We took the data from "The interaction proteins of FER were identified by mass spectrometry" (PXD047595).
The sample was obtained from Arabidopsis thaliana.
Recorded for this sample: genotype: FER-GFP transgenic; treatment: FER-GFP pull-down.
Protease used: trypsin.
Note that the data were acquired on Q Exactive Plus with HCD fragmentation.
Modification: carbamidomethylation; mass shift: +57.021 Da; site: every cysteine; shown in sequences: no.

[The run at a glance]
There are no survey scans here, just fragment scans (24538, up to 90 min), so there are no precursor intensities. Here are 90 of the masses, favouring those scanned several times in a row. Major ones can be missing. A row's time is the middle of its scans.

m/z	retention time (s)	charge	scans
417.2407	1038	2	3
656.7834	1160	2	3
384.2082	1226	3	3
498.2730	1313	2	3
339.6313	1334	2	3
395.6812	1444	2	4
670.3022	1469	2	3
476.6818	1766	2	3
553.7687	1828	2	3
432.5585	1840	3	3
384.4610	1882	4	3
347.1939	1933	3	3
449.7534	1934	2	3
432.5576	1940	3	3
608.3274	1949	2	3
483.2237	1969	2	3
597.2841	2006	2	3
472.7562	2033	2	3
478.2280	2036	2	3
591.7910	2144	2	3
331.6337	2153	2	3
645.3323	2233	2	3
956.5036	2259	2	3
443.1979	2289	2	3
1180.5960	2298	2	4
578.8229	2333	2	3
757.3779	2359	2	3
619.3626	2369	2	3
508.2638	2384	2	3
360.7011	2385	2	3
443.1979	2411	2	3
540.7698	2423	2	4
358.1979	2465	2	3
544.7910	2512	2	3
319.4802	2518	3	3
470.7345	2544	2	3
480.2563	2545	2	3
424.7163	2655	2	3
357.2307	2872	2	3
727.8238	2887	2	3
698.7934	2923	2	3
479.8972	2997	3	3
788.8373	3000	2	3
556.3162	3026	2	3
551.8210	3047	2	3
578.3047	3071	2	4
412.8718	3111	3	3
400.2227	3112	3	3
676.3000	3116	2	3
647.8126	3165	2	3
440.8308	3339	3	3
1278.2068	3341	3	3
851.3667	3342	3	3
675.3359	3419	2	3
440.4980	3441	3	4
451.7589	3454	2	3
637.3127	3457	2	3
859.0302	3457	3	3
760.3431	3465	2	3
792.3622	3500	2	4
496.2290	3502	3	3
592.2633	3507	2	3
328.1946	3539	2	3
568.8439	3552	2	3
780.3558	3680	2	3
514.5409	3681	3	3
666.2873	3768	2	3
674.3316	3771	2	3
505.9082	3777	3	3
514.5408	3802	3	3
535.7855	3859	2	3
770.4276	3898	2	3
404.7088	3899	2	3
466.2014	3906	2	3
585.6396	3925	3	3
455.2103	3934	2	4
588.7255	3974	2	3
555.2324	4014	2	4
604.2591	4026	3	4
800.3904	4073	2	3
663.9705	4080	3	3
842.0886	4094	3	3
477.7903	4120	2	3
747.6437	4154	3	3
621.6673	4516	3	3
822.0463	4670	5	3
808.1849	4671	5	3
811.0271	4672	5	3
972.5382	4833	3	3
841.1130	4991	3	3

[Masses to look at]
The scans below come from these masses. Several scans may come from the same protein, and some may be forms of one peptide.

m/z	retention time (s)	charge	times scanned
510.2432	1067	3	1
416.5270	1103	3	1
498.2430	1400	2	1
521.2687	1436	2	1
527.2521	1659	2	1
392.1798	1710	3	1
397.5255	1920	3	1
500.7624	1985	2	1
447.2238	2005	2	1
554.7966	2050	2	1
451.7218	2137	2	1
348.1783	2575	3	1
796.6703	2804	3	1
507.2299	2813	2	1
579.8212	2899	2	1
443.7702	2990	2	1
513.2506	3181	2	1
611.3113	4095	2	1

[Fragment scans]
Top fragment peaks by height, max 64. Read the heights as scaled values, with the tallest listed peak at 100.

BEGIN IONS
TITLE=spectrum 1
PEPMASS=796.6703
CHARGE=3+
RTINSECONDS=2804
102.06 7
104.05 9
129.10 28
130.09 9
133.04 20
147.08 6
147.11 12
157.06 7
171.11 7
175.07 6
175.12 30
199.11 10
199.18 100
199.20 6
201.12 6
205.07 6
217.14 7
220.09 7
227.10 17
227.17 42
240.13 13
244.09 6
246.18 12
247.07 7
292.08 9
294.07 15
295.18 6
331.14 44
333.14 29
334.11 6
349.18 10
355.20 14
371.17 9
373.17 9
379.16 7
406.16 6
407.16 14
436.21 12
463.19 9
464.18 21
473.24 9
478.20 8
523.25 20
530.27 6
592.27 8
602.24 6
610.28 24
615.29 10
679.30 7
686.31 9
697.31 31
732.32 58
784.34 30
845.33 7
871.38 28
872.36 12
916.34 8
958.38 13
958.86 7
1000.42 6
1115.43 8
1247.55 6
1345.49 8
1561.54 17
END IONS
Peak assignments: y1 +R = 175.12, y3 +SS = 349.18, y4 +S = 436.21, y5 +S = 523.25, y6 +S = 610.28, y7 +S = 697.31, y8 +S = 784.34, y9 +S = 871.38, y10 +E = 1000.42, y11 +D = 1115.43, y13 +DD = 1345.49, y16^2 +KSE = 845.33, y18^2 +PE = 958.38, b2 +II = 227.17, b4 +MD = 473.24, y6-H2O = 592.27, y7-H2O = 679.30, a2 = 199.18, internal SS-CO = 147.08, internal SS-H2O = 157.06, internal SS = 175.07, internal PE-CO = 199.11, internal PE = 227.10, internal MD = 247.07, internal PEK = 355.20, imm E = 102.06, imm M = 104.05
Possible peptides: {"IIMDPEKSEDDDESSSSSSSSR": 0.99}
Protein: SEC12-like protein 2 (STL2P, Q39221)

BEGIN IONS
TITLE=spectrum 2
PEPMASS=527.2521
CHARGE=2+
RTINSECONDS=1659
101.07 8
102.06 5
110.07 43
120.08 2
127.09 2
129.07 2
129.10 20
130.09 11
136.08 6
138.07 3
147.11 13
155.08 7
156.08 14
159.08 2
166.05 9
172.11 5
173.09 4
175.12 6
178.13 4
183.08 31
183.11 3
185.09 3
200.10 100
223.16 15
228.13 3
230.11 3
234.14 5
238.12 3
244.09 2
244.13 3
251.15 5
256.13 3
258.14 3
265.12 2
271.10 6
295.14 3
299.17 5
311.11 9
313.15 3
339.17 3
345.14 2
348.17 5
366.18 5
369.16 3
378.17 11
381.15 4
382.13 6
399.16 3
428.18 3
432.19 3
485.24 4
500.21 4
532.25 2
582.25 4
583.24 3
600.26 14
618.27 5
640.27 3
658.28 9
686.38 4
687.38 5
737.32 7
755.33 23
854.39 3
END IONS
Peak assignments: y1 +H = 156.08, y2 +D = 271.10, y3 +Q = 399.16, y4 +T = 500.21, y6 +GT = 658.28, y7 +P = 755.33, y7^2 = 378.17, y8 +V = 854.39, b2 +AQ = 200.10, b3 +V = 299.17, y1-H2O = 138.07, y3-H2O = 381.15, y3-NH3 = 382.13, y5-H2O = 583.24, y6-H2O = 640.27, y7-H2O = 737.32, y7-H2O^2 = 369.16, b2-NH3 = 183.08, a2 = 172.11, internal PG-CO = 127.09, internal PG = 155.08, internal GT = 159.08, internal QV = 228.13, internal TQ = 230.11, internal PGT-H2O = 238.12, internal QD = 244.09, internal PGT = 256.13, internal PGTTQ = 485.24, internal PGTTQD = 600.26, imm Q = 101.07, imm H = 110.07
Possible peptides: {"AQVPGTTQDH": 0.99}
Protein: Clathrin heavy chain 1 (CHC1, Q0WNJ6) (or a close relative)

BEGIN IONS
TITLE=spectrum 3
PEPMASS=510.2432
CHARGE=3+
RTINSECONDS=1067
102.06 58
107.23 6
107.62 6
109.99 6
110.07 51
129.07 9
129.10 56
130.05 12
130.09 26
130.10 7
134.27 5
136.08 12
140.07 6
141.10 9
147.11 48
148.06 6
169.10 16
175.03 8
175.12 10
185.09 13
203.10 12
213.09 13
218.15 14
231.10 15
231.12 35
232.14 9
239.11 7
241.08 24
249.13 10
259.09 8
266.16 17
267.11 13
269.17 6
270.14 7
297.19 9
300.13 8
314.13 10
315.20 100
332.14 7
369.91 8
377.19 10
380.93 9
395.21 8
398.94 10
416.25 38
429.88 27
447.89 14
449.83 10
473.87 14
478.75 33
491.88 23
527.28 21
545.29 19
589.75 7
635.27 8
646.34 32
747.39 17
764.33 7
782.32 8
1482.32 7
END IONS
Peak assignments: y1 +K = 147.11, y2 +A = 218.15, y3 +P = 315.20, y4 +T = 416.25, y5 +E = 545.29, y6 +T = 646.34, y7 +T = 747.39, b2 +KH = 266.16, b3 +E = 395.21, b6 +EEE = 782.32, y1-H2O = 129.10, y1-NH3 = 130.09, y3-H2O = 297.19, y5-H2O = 527.28, b2-NH3 = 249.13, b3-H2O = 377.19, b5-H2O = 635.27, b6-H2O = 764.33, internal PA-CO = 141.10, internal PA = 169.10, internal TT-H2O = 185.09, internal TT = 203.10, internal ET-H2O = 213.09, internal ET = 231.10, internal HE-CO = 239.11, internal EE-H2O = 241.08, internal EE = 259.09, internal HE = 267.11, imm E = 102.06, imm H = 110.07
Possible peptides: {"KHEEEETTETPAK": 0.99}
Protein: Probable nucleolar protein 5-2 (NOP5-2, Q9MAB3)

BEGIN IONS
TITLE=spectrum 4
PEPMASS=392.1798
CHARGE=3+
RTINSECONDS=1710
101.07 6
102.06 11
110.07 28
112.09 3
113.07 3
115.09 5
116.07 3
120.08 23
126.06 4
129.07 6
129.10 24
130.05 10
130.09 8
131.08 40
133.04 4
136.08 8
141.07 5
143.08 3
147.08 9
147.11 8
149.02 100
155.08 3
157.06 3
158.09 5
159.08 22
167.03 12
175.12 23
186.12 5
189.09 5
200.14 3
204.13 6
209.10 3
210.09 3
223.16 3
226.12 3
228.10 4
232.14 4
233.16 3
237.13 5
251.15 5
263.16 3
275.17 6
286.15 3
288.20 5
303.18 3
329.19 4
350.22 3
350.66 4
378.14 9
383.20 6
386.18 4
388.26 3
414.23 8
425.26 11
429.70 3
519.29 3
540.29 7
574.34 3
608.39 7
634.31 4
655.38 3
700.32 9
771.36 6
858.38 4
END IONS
Peak assignments: y1 +R = 175.12, y2 +I = 288.20, y3 +H = 425.26, y4 +D = 540.29, y5 +C = 700.32, y5^2 = 350.66, y6 +A = 771.36, y6^2 = 386.18, y7 +S = 858.38, y7^2 = 429.70, b2 +SA = 159.08, y1-NH3 = 158.09, b2-H2O = 141.07, a2 = 131.08, imm H = 110.07, imm R-NH3 = 112.09, imm C(cam) = 133.04
Possible peptides: {"SAASSACDHIR": 0.99}
Protein: Malate dehydrogenase 1, cytoplasmic (MDH1, P93819) (or a close relative)

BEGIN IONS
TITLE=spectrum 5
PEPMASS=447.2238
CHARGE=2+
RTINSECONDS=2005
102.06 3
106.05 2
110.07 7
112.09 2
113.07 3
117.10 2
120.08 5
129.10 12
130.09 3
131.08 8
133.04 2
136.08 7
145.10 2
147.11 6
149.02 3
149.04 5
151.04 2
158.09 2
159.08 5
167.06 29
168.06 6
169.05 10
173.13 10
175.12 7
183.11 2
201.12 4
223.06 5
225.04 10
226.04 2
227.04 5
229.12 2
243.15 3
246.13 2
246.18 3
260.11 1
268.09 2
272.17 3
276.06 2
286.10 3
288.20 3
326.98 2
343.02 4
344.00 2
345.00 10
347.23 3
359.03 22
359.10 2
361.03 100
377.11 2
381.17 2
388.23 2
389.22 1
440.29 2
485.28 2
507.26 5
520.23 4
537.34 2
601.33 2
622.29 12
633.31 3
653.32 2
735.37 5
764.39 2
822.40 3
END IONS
Peak assignments: y1 +K = 147.11, y2 +V = 246.18, y3 +T = 347.23, y4 +C = 507.26, y5 +D = 622.29, y6 +L = 735.37, y7 +S = 822.40, b2 +AS = 159.08, y1-H2O = 129.10, y1-NH3 = 130.09, a2 = 131.08, imm C(cam) = 133.04
Possible peptides: {"ASLDCTVK": 0.90}
Protein: Histone deacetylase HDT2 (HDT2, Q56WH4)

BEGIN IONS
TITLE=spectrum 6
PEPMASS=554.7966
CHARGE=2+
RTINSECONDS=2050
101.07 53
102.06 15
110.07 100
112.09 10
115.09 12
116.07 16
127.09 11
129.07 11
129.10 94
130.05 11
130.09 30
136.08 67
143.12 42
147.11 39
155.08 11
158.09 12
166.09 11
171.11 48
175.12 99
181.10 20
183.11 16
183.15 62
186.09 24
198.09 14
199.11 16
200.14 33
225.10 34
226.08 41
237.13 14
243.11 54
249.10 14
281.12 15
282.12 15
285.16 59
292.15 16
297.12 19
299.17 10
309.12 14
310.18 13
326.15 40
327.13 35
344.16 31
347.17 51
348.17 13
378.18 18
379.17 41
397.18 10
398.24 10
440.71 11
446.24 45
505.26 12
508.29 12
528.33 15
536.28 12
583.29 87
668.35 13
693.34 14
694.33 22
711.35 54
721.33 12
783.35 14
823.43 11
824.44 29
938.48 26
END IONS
Peak assignments: y1 +R = 175.12, y3 +GD = 347.17, y4 +V = 446.24, y5 +H = 583.29, y5^2 = 292.15, y6 +Q = 711.35, y7 +L = 824.44, y8 +N = 938.48, y9^2 +A = 505.26, b2 +VA = 171.11, b3 +N = 285.16, b4 +L = 398.24, y1-NH3 = 158.09, y6-H2O = 693.34, y6-NH3 = 694.33, b5-H2O = 508.29, a2 = 143.12, internal AN = 186.09, internal HV = 237.13, internal ANL = 299.17, imm Q = 101.07, imm H = 110.07, imm R-NH3 = 112.09
Possible peptides: {"VANLQHVGDR": 0.99}
Protein: Clathrin heavy chain 1 (CHC1, Q0WNJ6) (or a close relative)

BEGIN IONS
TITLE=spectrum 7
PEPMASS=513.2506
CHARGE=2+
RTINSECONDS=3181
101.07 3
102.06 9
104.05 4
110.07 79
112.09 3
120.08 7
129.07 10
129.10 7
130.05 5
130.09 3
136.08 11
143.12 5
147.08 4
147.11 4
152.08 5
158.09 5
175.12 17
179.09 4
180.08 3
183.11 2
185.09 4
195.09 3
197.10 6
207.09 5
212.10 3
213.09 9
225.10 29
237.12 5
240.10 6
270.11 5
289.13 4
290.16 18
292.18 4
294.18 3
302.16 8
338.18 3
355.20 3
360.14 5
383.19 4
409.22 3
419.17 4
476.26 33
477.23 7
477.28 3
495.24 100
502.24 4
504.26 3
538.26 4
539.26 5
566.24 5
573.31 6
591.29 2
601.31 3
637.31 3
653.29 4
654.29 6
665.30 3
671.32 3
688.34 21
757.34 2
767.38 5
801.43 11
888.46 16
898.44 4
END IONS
Peak assignments: nothing assigned
Possible peptides: none found
Some peaks fit a peptide that may have been co-isolated: HSLPDGLMR (2+, m/z 513.26): y1 = 175.12, b2 = 225.10, b3 = 338.18, y4 = 476.26, y5 = 591.29, y6 = 688.34, y7 = 801.43, y8 = 888.46

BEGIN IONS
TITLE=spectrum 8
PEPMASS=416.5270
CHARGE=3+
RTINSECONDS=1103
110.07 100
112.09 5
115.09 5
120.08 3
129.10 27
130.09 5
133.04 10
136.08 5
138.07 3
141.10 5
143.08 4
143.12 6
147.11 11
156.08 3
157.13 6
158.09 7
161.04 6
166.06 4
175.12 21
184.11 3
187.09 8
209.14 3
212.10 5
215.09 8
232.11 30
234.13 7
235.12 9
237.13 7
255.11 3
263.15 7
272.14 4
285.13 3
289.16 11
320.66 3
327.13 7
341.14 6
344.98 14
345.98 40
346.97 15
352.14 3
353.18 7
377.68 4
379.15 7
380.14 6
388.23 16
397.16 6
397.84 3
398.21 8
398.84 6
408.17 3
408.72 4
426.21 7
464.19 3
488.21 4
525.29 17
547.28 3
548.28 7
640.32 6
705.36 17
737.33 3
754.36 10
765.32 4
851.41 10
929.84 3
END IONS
Peak assignments: y1 +R = 175.12, y2 +N = 289.16, y3 +V = 388.23, y4 +H = 525.29, y4^2 = 263.15, y5 +D = 640.32, y5^2 = 320.66, y6 +N = 754.36, y6^2 = 377.68, y7 +P = 851.41, y7^2 = 426.21, b3 +CVH = 397.16, y1-NH3 = 158.09, y2-NH3 = 272.14, y6-NH3 = 737.33, b3-H2O = 379.15, a1 = 133.04, a2 = 232.11, internal VH-CO = 209.14, internal PN = 212.10, internal HP = 235.12, internal VH = 237.13, internal PND = 327.13, internal HPND = 464.19, imm H = 110.07, imm R-NH3 = 112.09
Possible peptides: {"CVHPNDHVNR": 0.99}
Protein: Fumarate hydratase 1, mitochondrial (FUM1, P93033)

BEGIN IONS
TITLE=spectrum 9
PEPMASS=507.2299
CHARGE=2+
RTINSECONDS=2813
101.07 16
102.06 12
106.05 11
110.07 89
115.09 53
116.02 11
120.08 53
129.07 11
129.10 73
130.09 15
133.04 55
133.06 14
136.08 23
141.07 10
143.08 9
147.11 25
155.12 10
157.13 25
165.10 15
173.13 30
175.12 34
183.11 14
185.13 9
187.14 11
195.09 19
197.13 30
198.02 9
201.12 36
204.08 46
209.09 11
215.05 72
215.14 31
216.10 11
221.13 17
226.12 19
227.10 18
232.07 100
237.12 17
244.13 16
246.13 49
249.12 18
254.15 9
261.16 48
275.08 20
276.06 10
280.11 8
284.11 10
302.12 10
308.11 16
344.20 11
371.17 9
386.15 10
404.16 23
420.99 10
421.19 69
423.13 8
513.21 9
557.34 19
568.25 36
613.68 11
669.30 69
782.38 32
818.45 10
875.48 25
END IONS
Peak assignments: y1 +K = 147.11, y2 +N = 261.16, y3 +C = 421.19, y4 +F = 568.25, y5 +T = 669.30, y6 +I = 782.38, b2 +AC = 232.07, y1-H2O = 129.10, y1-NH3 = 130.09, y2-NH3 = 244.13, y3-NH3 = 404.16, a2 = 204.08, imm F = 120.08, imm C(cam) = 133.04
Possible peptides: {"ACITFCNK": 0.99}
Protein: Gibberellin-regulated protein 4 (GASA4, P46690)

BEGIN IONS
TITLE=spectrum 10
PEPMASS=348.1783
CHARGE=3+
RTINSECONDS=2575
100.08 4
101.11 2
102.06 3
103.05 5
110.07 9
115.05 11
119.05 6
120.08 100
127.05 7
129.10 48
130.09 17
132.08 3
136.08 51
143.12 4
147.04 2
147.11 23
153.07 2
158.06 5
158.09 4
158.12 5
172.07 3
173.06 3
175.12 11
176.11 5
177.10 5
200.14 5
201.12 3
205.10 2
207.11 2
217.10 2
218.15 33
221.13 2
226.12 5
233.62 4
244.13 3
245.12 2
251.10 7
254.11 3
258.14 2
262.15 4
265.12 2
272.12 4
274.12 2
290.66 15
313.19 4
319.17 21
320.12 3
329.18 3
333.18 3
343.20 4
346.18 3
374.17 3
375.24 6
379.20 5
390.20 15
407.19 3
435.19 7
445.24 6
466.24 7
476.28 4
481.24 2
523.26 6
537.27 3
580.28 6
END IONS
Peak assignments: y1 +K = 147.11, y2 +A = 218.15, y3 +D = 333.18, y4 +G = 390.20, y5 +F = 537.27, b3 +VKD = 343.20, y1-H2O = 129.10, y1-NH3 = 130.09, y2-H2O = 200.14, y2-NH3 = 201.12, internal GD = 173.06, internal FG-CO = 177.10, internal FG = 205.10, internal KD = 244.13, internal FGD = 320.12, internal KDY = 407.19, imm K = 101.11, imm F = 120.08, imm Y = 136.08
Possible peptides: {"VKDYFGDAK": 0.99}
Protein: Protein HHL1, chloroplastic (HHL1, Q8LDL0)

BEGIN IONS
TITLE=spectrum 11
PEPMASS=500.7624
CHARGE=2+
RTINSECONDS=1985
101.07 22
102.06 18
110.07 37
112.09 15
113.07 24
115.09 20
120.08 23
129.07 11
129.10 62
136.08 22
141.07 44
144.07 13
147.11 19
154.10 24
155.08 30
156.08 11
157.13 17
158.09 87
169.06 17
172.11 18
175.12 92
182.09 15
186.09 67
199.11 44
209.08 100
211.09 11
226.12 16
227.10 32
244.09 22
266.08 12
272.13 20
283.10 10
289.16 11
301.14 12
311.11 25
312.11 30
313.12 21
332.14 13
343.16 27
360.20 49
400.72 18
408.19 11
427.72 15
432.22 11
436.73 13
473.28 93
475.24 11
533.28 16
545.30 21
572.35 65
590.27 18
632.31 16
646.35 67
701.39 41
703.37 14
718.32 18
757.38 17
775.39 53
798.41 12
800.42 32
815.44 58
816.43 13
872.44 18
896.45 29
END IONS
Peak assignments: y1 +R = 175.12, y2 +N = 289.16, y3 +A = 360.20, y4 +I = 473.28, y5 +V = 572.35, y6 +E = 701.39, y7 +N = 815.44, b2 +NA = 186.09, y7-NH3 = 798.41, b2-NH3 = 169.06, b3-NH3 = 283.10, a2 = 158.09, a3 = 272.13, internal NEV = 343.16, imm E = 102.06, imm R-NH3 = 112.09
Possible peptides: {"NANEVIANR": 0.99}
Protein: Fumarate hydratase 1, mitochondrial (FUM1, P93033) (or a close relative)

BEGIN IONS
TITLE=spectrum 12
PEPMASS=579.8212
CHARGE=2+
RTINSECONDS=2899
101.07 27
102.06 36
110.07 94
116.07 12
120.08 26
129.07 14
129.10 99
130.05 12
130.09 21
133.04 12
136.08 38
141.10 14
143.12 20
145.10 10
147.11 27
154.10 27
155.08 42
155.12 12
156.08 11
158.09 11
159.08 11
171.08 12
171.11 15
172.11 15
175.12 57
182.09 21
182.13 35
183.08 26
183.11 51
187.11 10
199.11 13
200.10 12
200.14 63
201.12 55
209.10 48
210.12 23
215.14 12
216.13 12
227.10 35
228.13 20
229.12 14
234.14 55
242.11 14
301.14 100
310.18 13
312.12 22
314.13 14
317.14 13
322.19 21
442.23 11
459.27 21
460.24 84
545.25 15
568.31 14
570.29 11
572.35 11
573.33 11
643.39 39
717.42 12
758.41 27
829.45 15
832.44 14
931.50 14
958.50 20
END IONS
Peak assignments: y1 +K = 147.11, y2 +S = 234.14, y4 +PE = 460.24, y5 +L = 573.33, y8 +STA = 832.44, y9 +V = 931.50, b2 +QV = 228.13, y1-H2O = 129.10, y1-NH3 = 130.09, y2-H2O = 216.13, y4-H2O = 442.23, b2-H2O = 210.12, b3-NH3 = 310.18, b6-H2O = 568.31, a1 = 101.07, a2 = 200.14, internal PES = 314.13, imm E = 102.06
Possible peptides: {"QVVSTALPESK": 0.99}
Protein: Clathrin heavy chain 1 (CHC1, Q0WNJ6) (or a close relative)

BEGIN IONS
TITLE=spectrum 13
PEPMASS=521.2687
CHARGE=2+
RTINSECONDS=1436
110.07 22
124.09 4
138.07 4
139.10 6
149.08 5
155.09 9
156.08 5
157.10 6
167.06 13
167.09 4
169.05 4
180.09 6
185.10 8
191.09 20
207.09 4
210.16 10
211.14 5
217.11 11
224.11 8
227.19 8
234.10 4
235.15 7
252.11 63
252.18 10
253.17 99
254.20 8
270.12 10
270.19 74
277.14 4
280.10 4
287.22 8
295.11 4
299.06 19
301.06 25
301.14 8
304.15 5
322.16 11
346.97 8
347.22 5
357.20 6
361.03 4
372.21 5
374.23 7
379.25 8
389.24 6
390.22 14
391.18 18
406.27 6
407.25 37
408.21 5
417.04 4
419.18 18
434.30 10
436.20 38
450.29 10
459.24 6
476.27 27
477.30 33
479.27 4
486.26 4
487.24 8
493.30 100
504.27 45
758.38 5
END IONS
Peak assignments: y7 = 758.38, a2 = 157.10
Possible peptides: {"SPVNANQSPK": 0.60}
Protein: Histone deacetylase HDT2 (HDT2, Q56WH4), if the peptide is right

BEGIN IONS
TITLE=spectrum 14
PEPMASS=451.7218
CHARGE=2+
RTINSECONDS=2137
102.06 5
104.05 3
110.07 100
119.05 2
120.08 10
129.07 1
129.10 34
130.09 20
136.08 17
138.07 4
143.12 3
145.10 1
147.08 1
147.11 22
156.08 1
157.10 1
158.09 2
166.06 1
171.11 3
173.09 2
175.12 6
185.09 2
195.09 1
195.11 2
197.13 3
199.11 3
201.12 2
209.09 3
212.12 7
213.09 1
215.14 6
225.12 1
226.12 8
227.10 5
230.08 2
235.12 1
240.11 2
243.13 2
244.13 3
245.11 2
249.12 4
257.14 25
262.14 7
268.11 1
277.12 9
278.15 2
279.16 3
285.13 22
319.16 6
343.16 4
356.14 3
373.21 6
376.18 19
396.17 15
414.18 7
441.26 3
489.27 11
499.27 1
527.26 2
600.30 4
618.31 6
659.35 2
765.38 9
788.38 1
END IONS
Peak assignments: y1 +K = 147.11, y2 +D = 262.14, y3 +G = 319.16, y4 +G = 376.18, y5 +I = 489.27, y6 +E = 618.31, y7 +F = 765.38, b2 +HF = 285.13, b3 +E = 414.18, b4 +I = 527.26, y1-H2O = 129.10, y1-NH3 = 130.09, y2-H2O = 244.13, y2-NH3 = 245.11, y6-H2O = 600.30, b3-H2O = 396.17, a2 = 257.14, a4 = 499.27, internal IG-CO = 143.12, internal IG = 171.11, internal EI-CO = 215.14, internal EI-H2O = 225.12, internal GGD = 230.08, internal EI = 243.13, internal FE-CO = 249.12, internal FE = 277.12, internal IGGD = 343.16, imm E = 102.06, imm H = 110.07, imm F = 120.08
Possible peptides: {"HFEIGGDK": 0.99}
Protein: Large ribosomal subunit protein eL42z/eL42y (RPL36AA, O23290)

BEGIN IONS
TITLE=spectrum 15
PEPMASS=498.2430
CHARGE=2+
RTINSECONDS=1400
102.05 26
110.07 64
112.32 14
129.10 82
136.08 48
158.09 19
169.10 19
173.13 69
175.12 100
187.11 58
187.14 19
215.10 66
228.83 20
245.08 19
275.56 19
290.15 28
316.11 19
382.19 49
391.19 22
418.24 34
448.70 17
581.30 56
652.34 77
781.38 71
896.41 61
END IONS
Peak assignments: y1 +R = 175.12, y2 +D = 290.15, y3 +K = 418.24, y4 +Y = 581.30, y5 +A = 652.34, y6 +E = 781.38, y6^2 = 391.19, y7 +D = 896.41, y7^2 = 448.70, b2 +VD = 215.10, y1-NH3 = 158.09, y6-H2O^2 = 382.19, a2 = 187.11, internal DE = 245.08, internal DEA = 316.11, imm E = 102.05, imm Y = 136.08
Possible peptides: {"VDEAYKDR": 0.99}
Protein: Alpha-glucan phosphorylase 2, cytosolic (PHS2, Q9SD76)

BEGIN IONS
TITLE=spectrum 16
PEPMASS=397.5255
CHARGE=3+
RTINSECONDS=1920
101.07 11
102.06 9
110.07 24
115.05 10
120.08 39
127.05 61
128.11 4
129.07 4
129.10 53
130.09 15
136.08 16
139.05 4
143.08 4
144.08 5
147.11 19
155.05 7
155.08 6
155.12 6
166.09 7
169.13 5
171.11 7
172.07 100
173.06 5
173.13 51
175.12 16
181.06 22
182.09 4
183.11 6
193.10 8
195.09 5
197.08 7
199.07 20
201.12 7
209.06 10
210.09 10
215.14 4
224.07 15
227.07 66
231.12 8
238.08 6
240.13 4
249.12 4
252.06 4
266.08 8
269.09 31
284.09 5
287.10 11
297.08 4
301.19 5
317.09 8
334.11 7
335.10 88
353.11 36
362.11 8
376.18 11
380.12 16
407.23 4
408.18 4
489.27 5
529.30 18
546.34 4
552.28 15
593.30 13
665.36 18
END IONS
Relative to scan 14, the neutral mass is about 288.13 Da heavier. Shared peaks include that scan's y1, y4 and y5.
Peak assignments: y1 +K = 147.11, y4 +GGD = 376.18, y5 +I = 489.27, y1-H2O = 129.10, y1-NH3 = 130.09, b3-H2O = 408.18, imm E = 102.06, imm H = 110.07, imm F = 120.08
Possible peptides: {"CKHFEIGGDK": 0.90}
Protein: Large ribosomal subunit protein eL42z/eL42y (RPL36AA, O23290)

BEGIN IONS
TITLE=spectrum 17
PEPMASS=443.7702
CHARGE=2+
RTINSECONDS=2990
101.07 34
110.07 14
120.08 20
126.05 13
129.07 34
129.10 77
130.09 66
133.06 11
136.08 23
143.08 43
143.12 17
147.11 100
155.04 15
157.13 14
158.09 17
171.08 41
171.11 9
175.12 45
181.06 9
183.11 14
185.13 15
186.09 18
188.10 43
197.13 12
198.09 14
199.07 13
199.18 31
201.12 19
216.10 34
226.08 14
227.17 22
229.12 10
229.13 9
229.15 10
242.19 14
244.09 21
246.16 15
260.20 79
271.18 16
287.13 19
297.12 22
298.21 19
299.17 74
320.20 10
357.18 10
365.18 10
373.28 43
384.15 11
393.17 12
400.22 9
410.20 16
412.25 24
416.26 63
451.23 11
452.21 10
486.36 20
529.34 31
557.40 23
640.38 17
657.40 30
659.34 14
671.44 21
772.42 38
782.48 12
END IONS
Peak assignments: y1 +K = 147.11, y2 +L = 260.20, y3 +I = 373.28, y4 +L = 486.36, y5 +A = 557.40, y6 +N = 671.44, b2 +NT = 216.10, y1-H2O = 129.10, y1-NH3 = 130.09, y2-H2O = 242.19, b2-H2O = 198.09, b2-NH3 = 199.07, b4-NH3 = 384.15, a2 = 188.10, internal TNA = 287.13, internal ALI = 298.21, internal NAL = 299.17, internal TNAL = 400.22, internal NALI = 412.25
Possible peptides: {"NTNALILK": 0.99}
Protein: Malate dehydrogenase 1, cytoplasmic (MDH1, P93819) (or a close relative)

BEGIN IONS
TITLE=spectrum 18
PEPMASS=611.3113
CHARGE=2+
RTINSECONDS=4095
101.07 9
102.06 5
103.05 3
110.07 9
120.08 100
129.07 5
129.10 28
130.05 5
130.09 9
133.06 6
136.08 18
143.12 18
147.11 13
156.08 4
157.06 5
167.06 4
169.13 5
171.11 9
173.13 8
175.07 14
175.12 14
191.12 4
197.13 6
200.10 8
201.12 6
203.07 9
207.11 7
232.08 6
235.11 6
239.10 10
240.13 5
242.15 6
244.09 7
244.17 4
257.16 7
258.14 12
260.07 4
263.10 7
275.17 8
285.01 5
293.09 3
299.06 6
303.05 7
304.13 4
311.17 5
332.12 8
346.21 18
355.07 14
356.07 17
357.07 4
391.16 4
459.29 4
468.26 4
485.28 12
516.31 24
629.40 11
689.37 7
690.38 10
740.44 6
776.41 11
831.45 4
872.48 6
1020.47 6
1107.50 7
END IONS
Peak assignments: y1 +K = 147.11, y2 +Q = 275.17, y3 +A = 346.21, y4 +L = 459.29, y5 +G = 516.31, y6 +I = 629.40, y8 +DQ = 872.48, b2 +DS = 203.07, y1-H2O = 129.10, y1-NH3 = 130.09, y2-H2O = 257.16, y2-NH3 = 258.14, y7-NH3 = 740.44, b3-H2O = 332.12, a2 = 175.07, internal GLA = 242.15, internal FDQ = 391.16, imm Q = 101.07, imm F = 120.08
Possible peptides: {"DSFDQIGLAQK": 0.99}
Protein: Clathrin heavy chain 1 (CHC1, Q0WNJ6) (or a close relative)

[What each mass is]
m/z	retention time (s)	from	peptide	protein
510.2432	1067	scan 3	KHEEEETTETPAK	NOP5-2
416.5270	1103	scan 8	CVHPNDHVNR	FUM1
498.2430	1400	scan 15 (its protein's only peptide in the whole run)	VDEAYKDR	PHS2 (rests on one peptide)
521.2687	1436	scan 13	SPVNANQSPK (uncertain)	HDT2, if the peptide is right
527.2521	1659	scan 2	AQVPGTTQDH	CHC1 (or a close relative)
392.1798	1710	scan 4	SAASSACDHIR	MDH1 (or a close relative)
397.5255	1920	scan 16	CKHFEIGGDK	RPL36AA
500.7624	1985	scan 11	NANEVIANR	FUM1 (or a close relative)
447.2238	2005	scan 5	ASLDCTVK	HDT2
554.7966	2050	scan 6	VANLQHVGDR	CHC1 (or a close relative)
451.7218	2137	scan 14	HFEIGGDK	RPL36AA
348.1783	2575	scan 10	VKDYFGDAK	HHL1
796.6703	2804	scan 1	IIMDPEKSEDDDESSSSSSSSR	STL2P
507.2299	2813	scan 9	ACITFCNK	GASA4
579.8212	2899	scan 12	QVVSTALPESK	CHC1 (or a close relative)
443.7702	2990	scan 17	NTNALILK	MDH1 (or a close relative)
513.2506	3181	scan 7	not assigned	-
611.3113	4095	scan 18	DSFDQIGLAQK	CHC1 (or a close relative)

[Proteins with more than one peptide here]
- Scans 2, 6, 12 and 18: 4 peptides of Clathrin heavy chain 1 (CHC1, Q0WNJ6). These scans cover residues 84-93, 987-997, 1209-1218 and 1502-1512 of its 1705 residues. Each could also come from a close relative.
- Scans 4 and 17: 2 peptides of Malate dehydrogenase 1, cytoplasmic (MDH1, P93819). These scans cover residues 135-142 and 246-256 of its 332 residues. Each could also come from a close relative.
- Scans 8 and 11: 2 peptides of Fumarate hydratase 1, mitochondrial (FUM1, P93033). These scans cover residues 134-142 and 155-164 of its 492 residues. 1 of the peptides could also come from a close relative.
- Scans 14 and 16: 2 peptides of Large ribosomal subunit protein eL42z/eL42y (RPL36AA, O23290). These scans cover residues 88-97 of its 105 residues.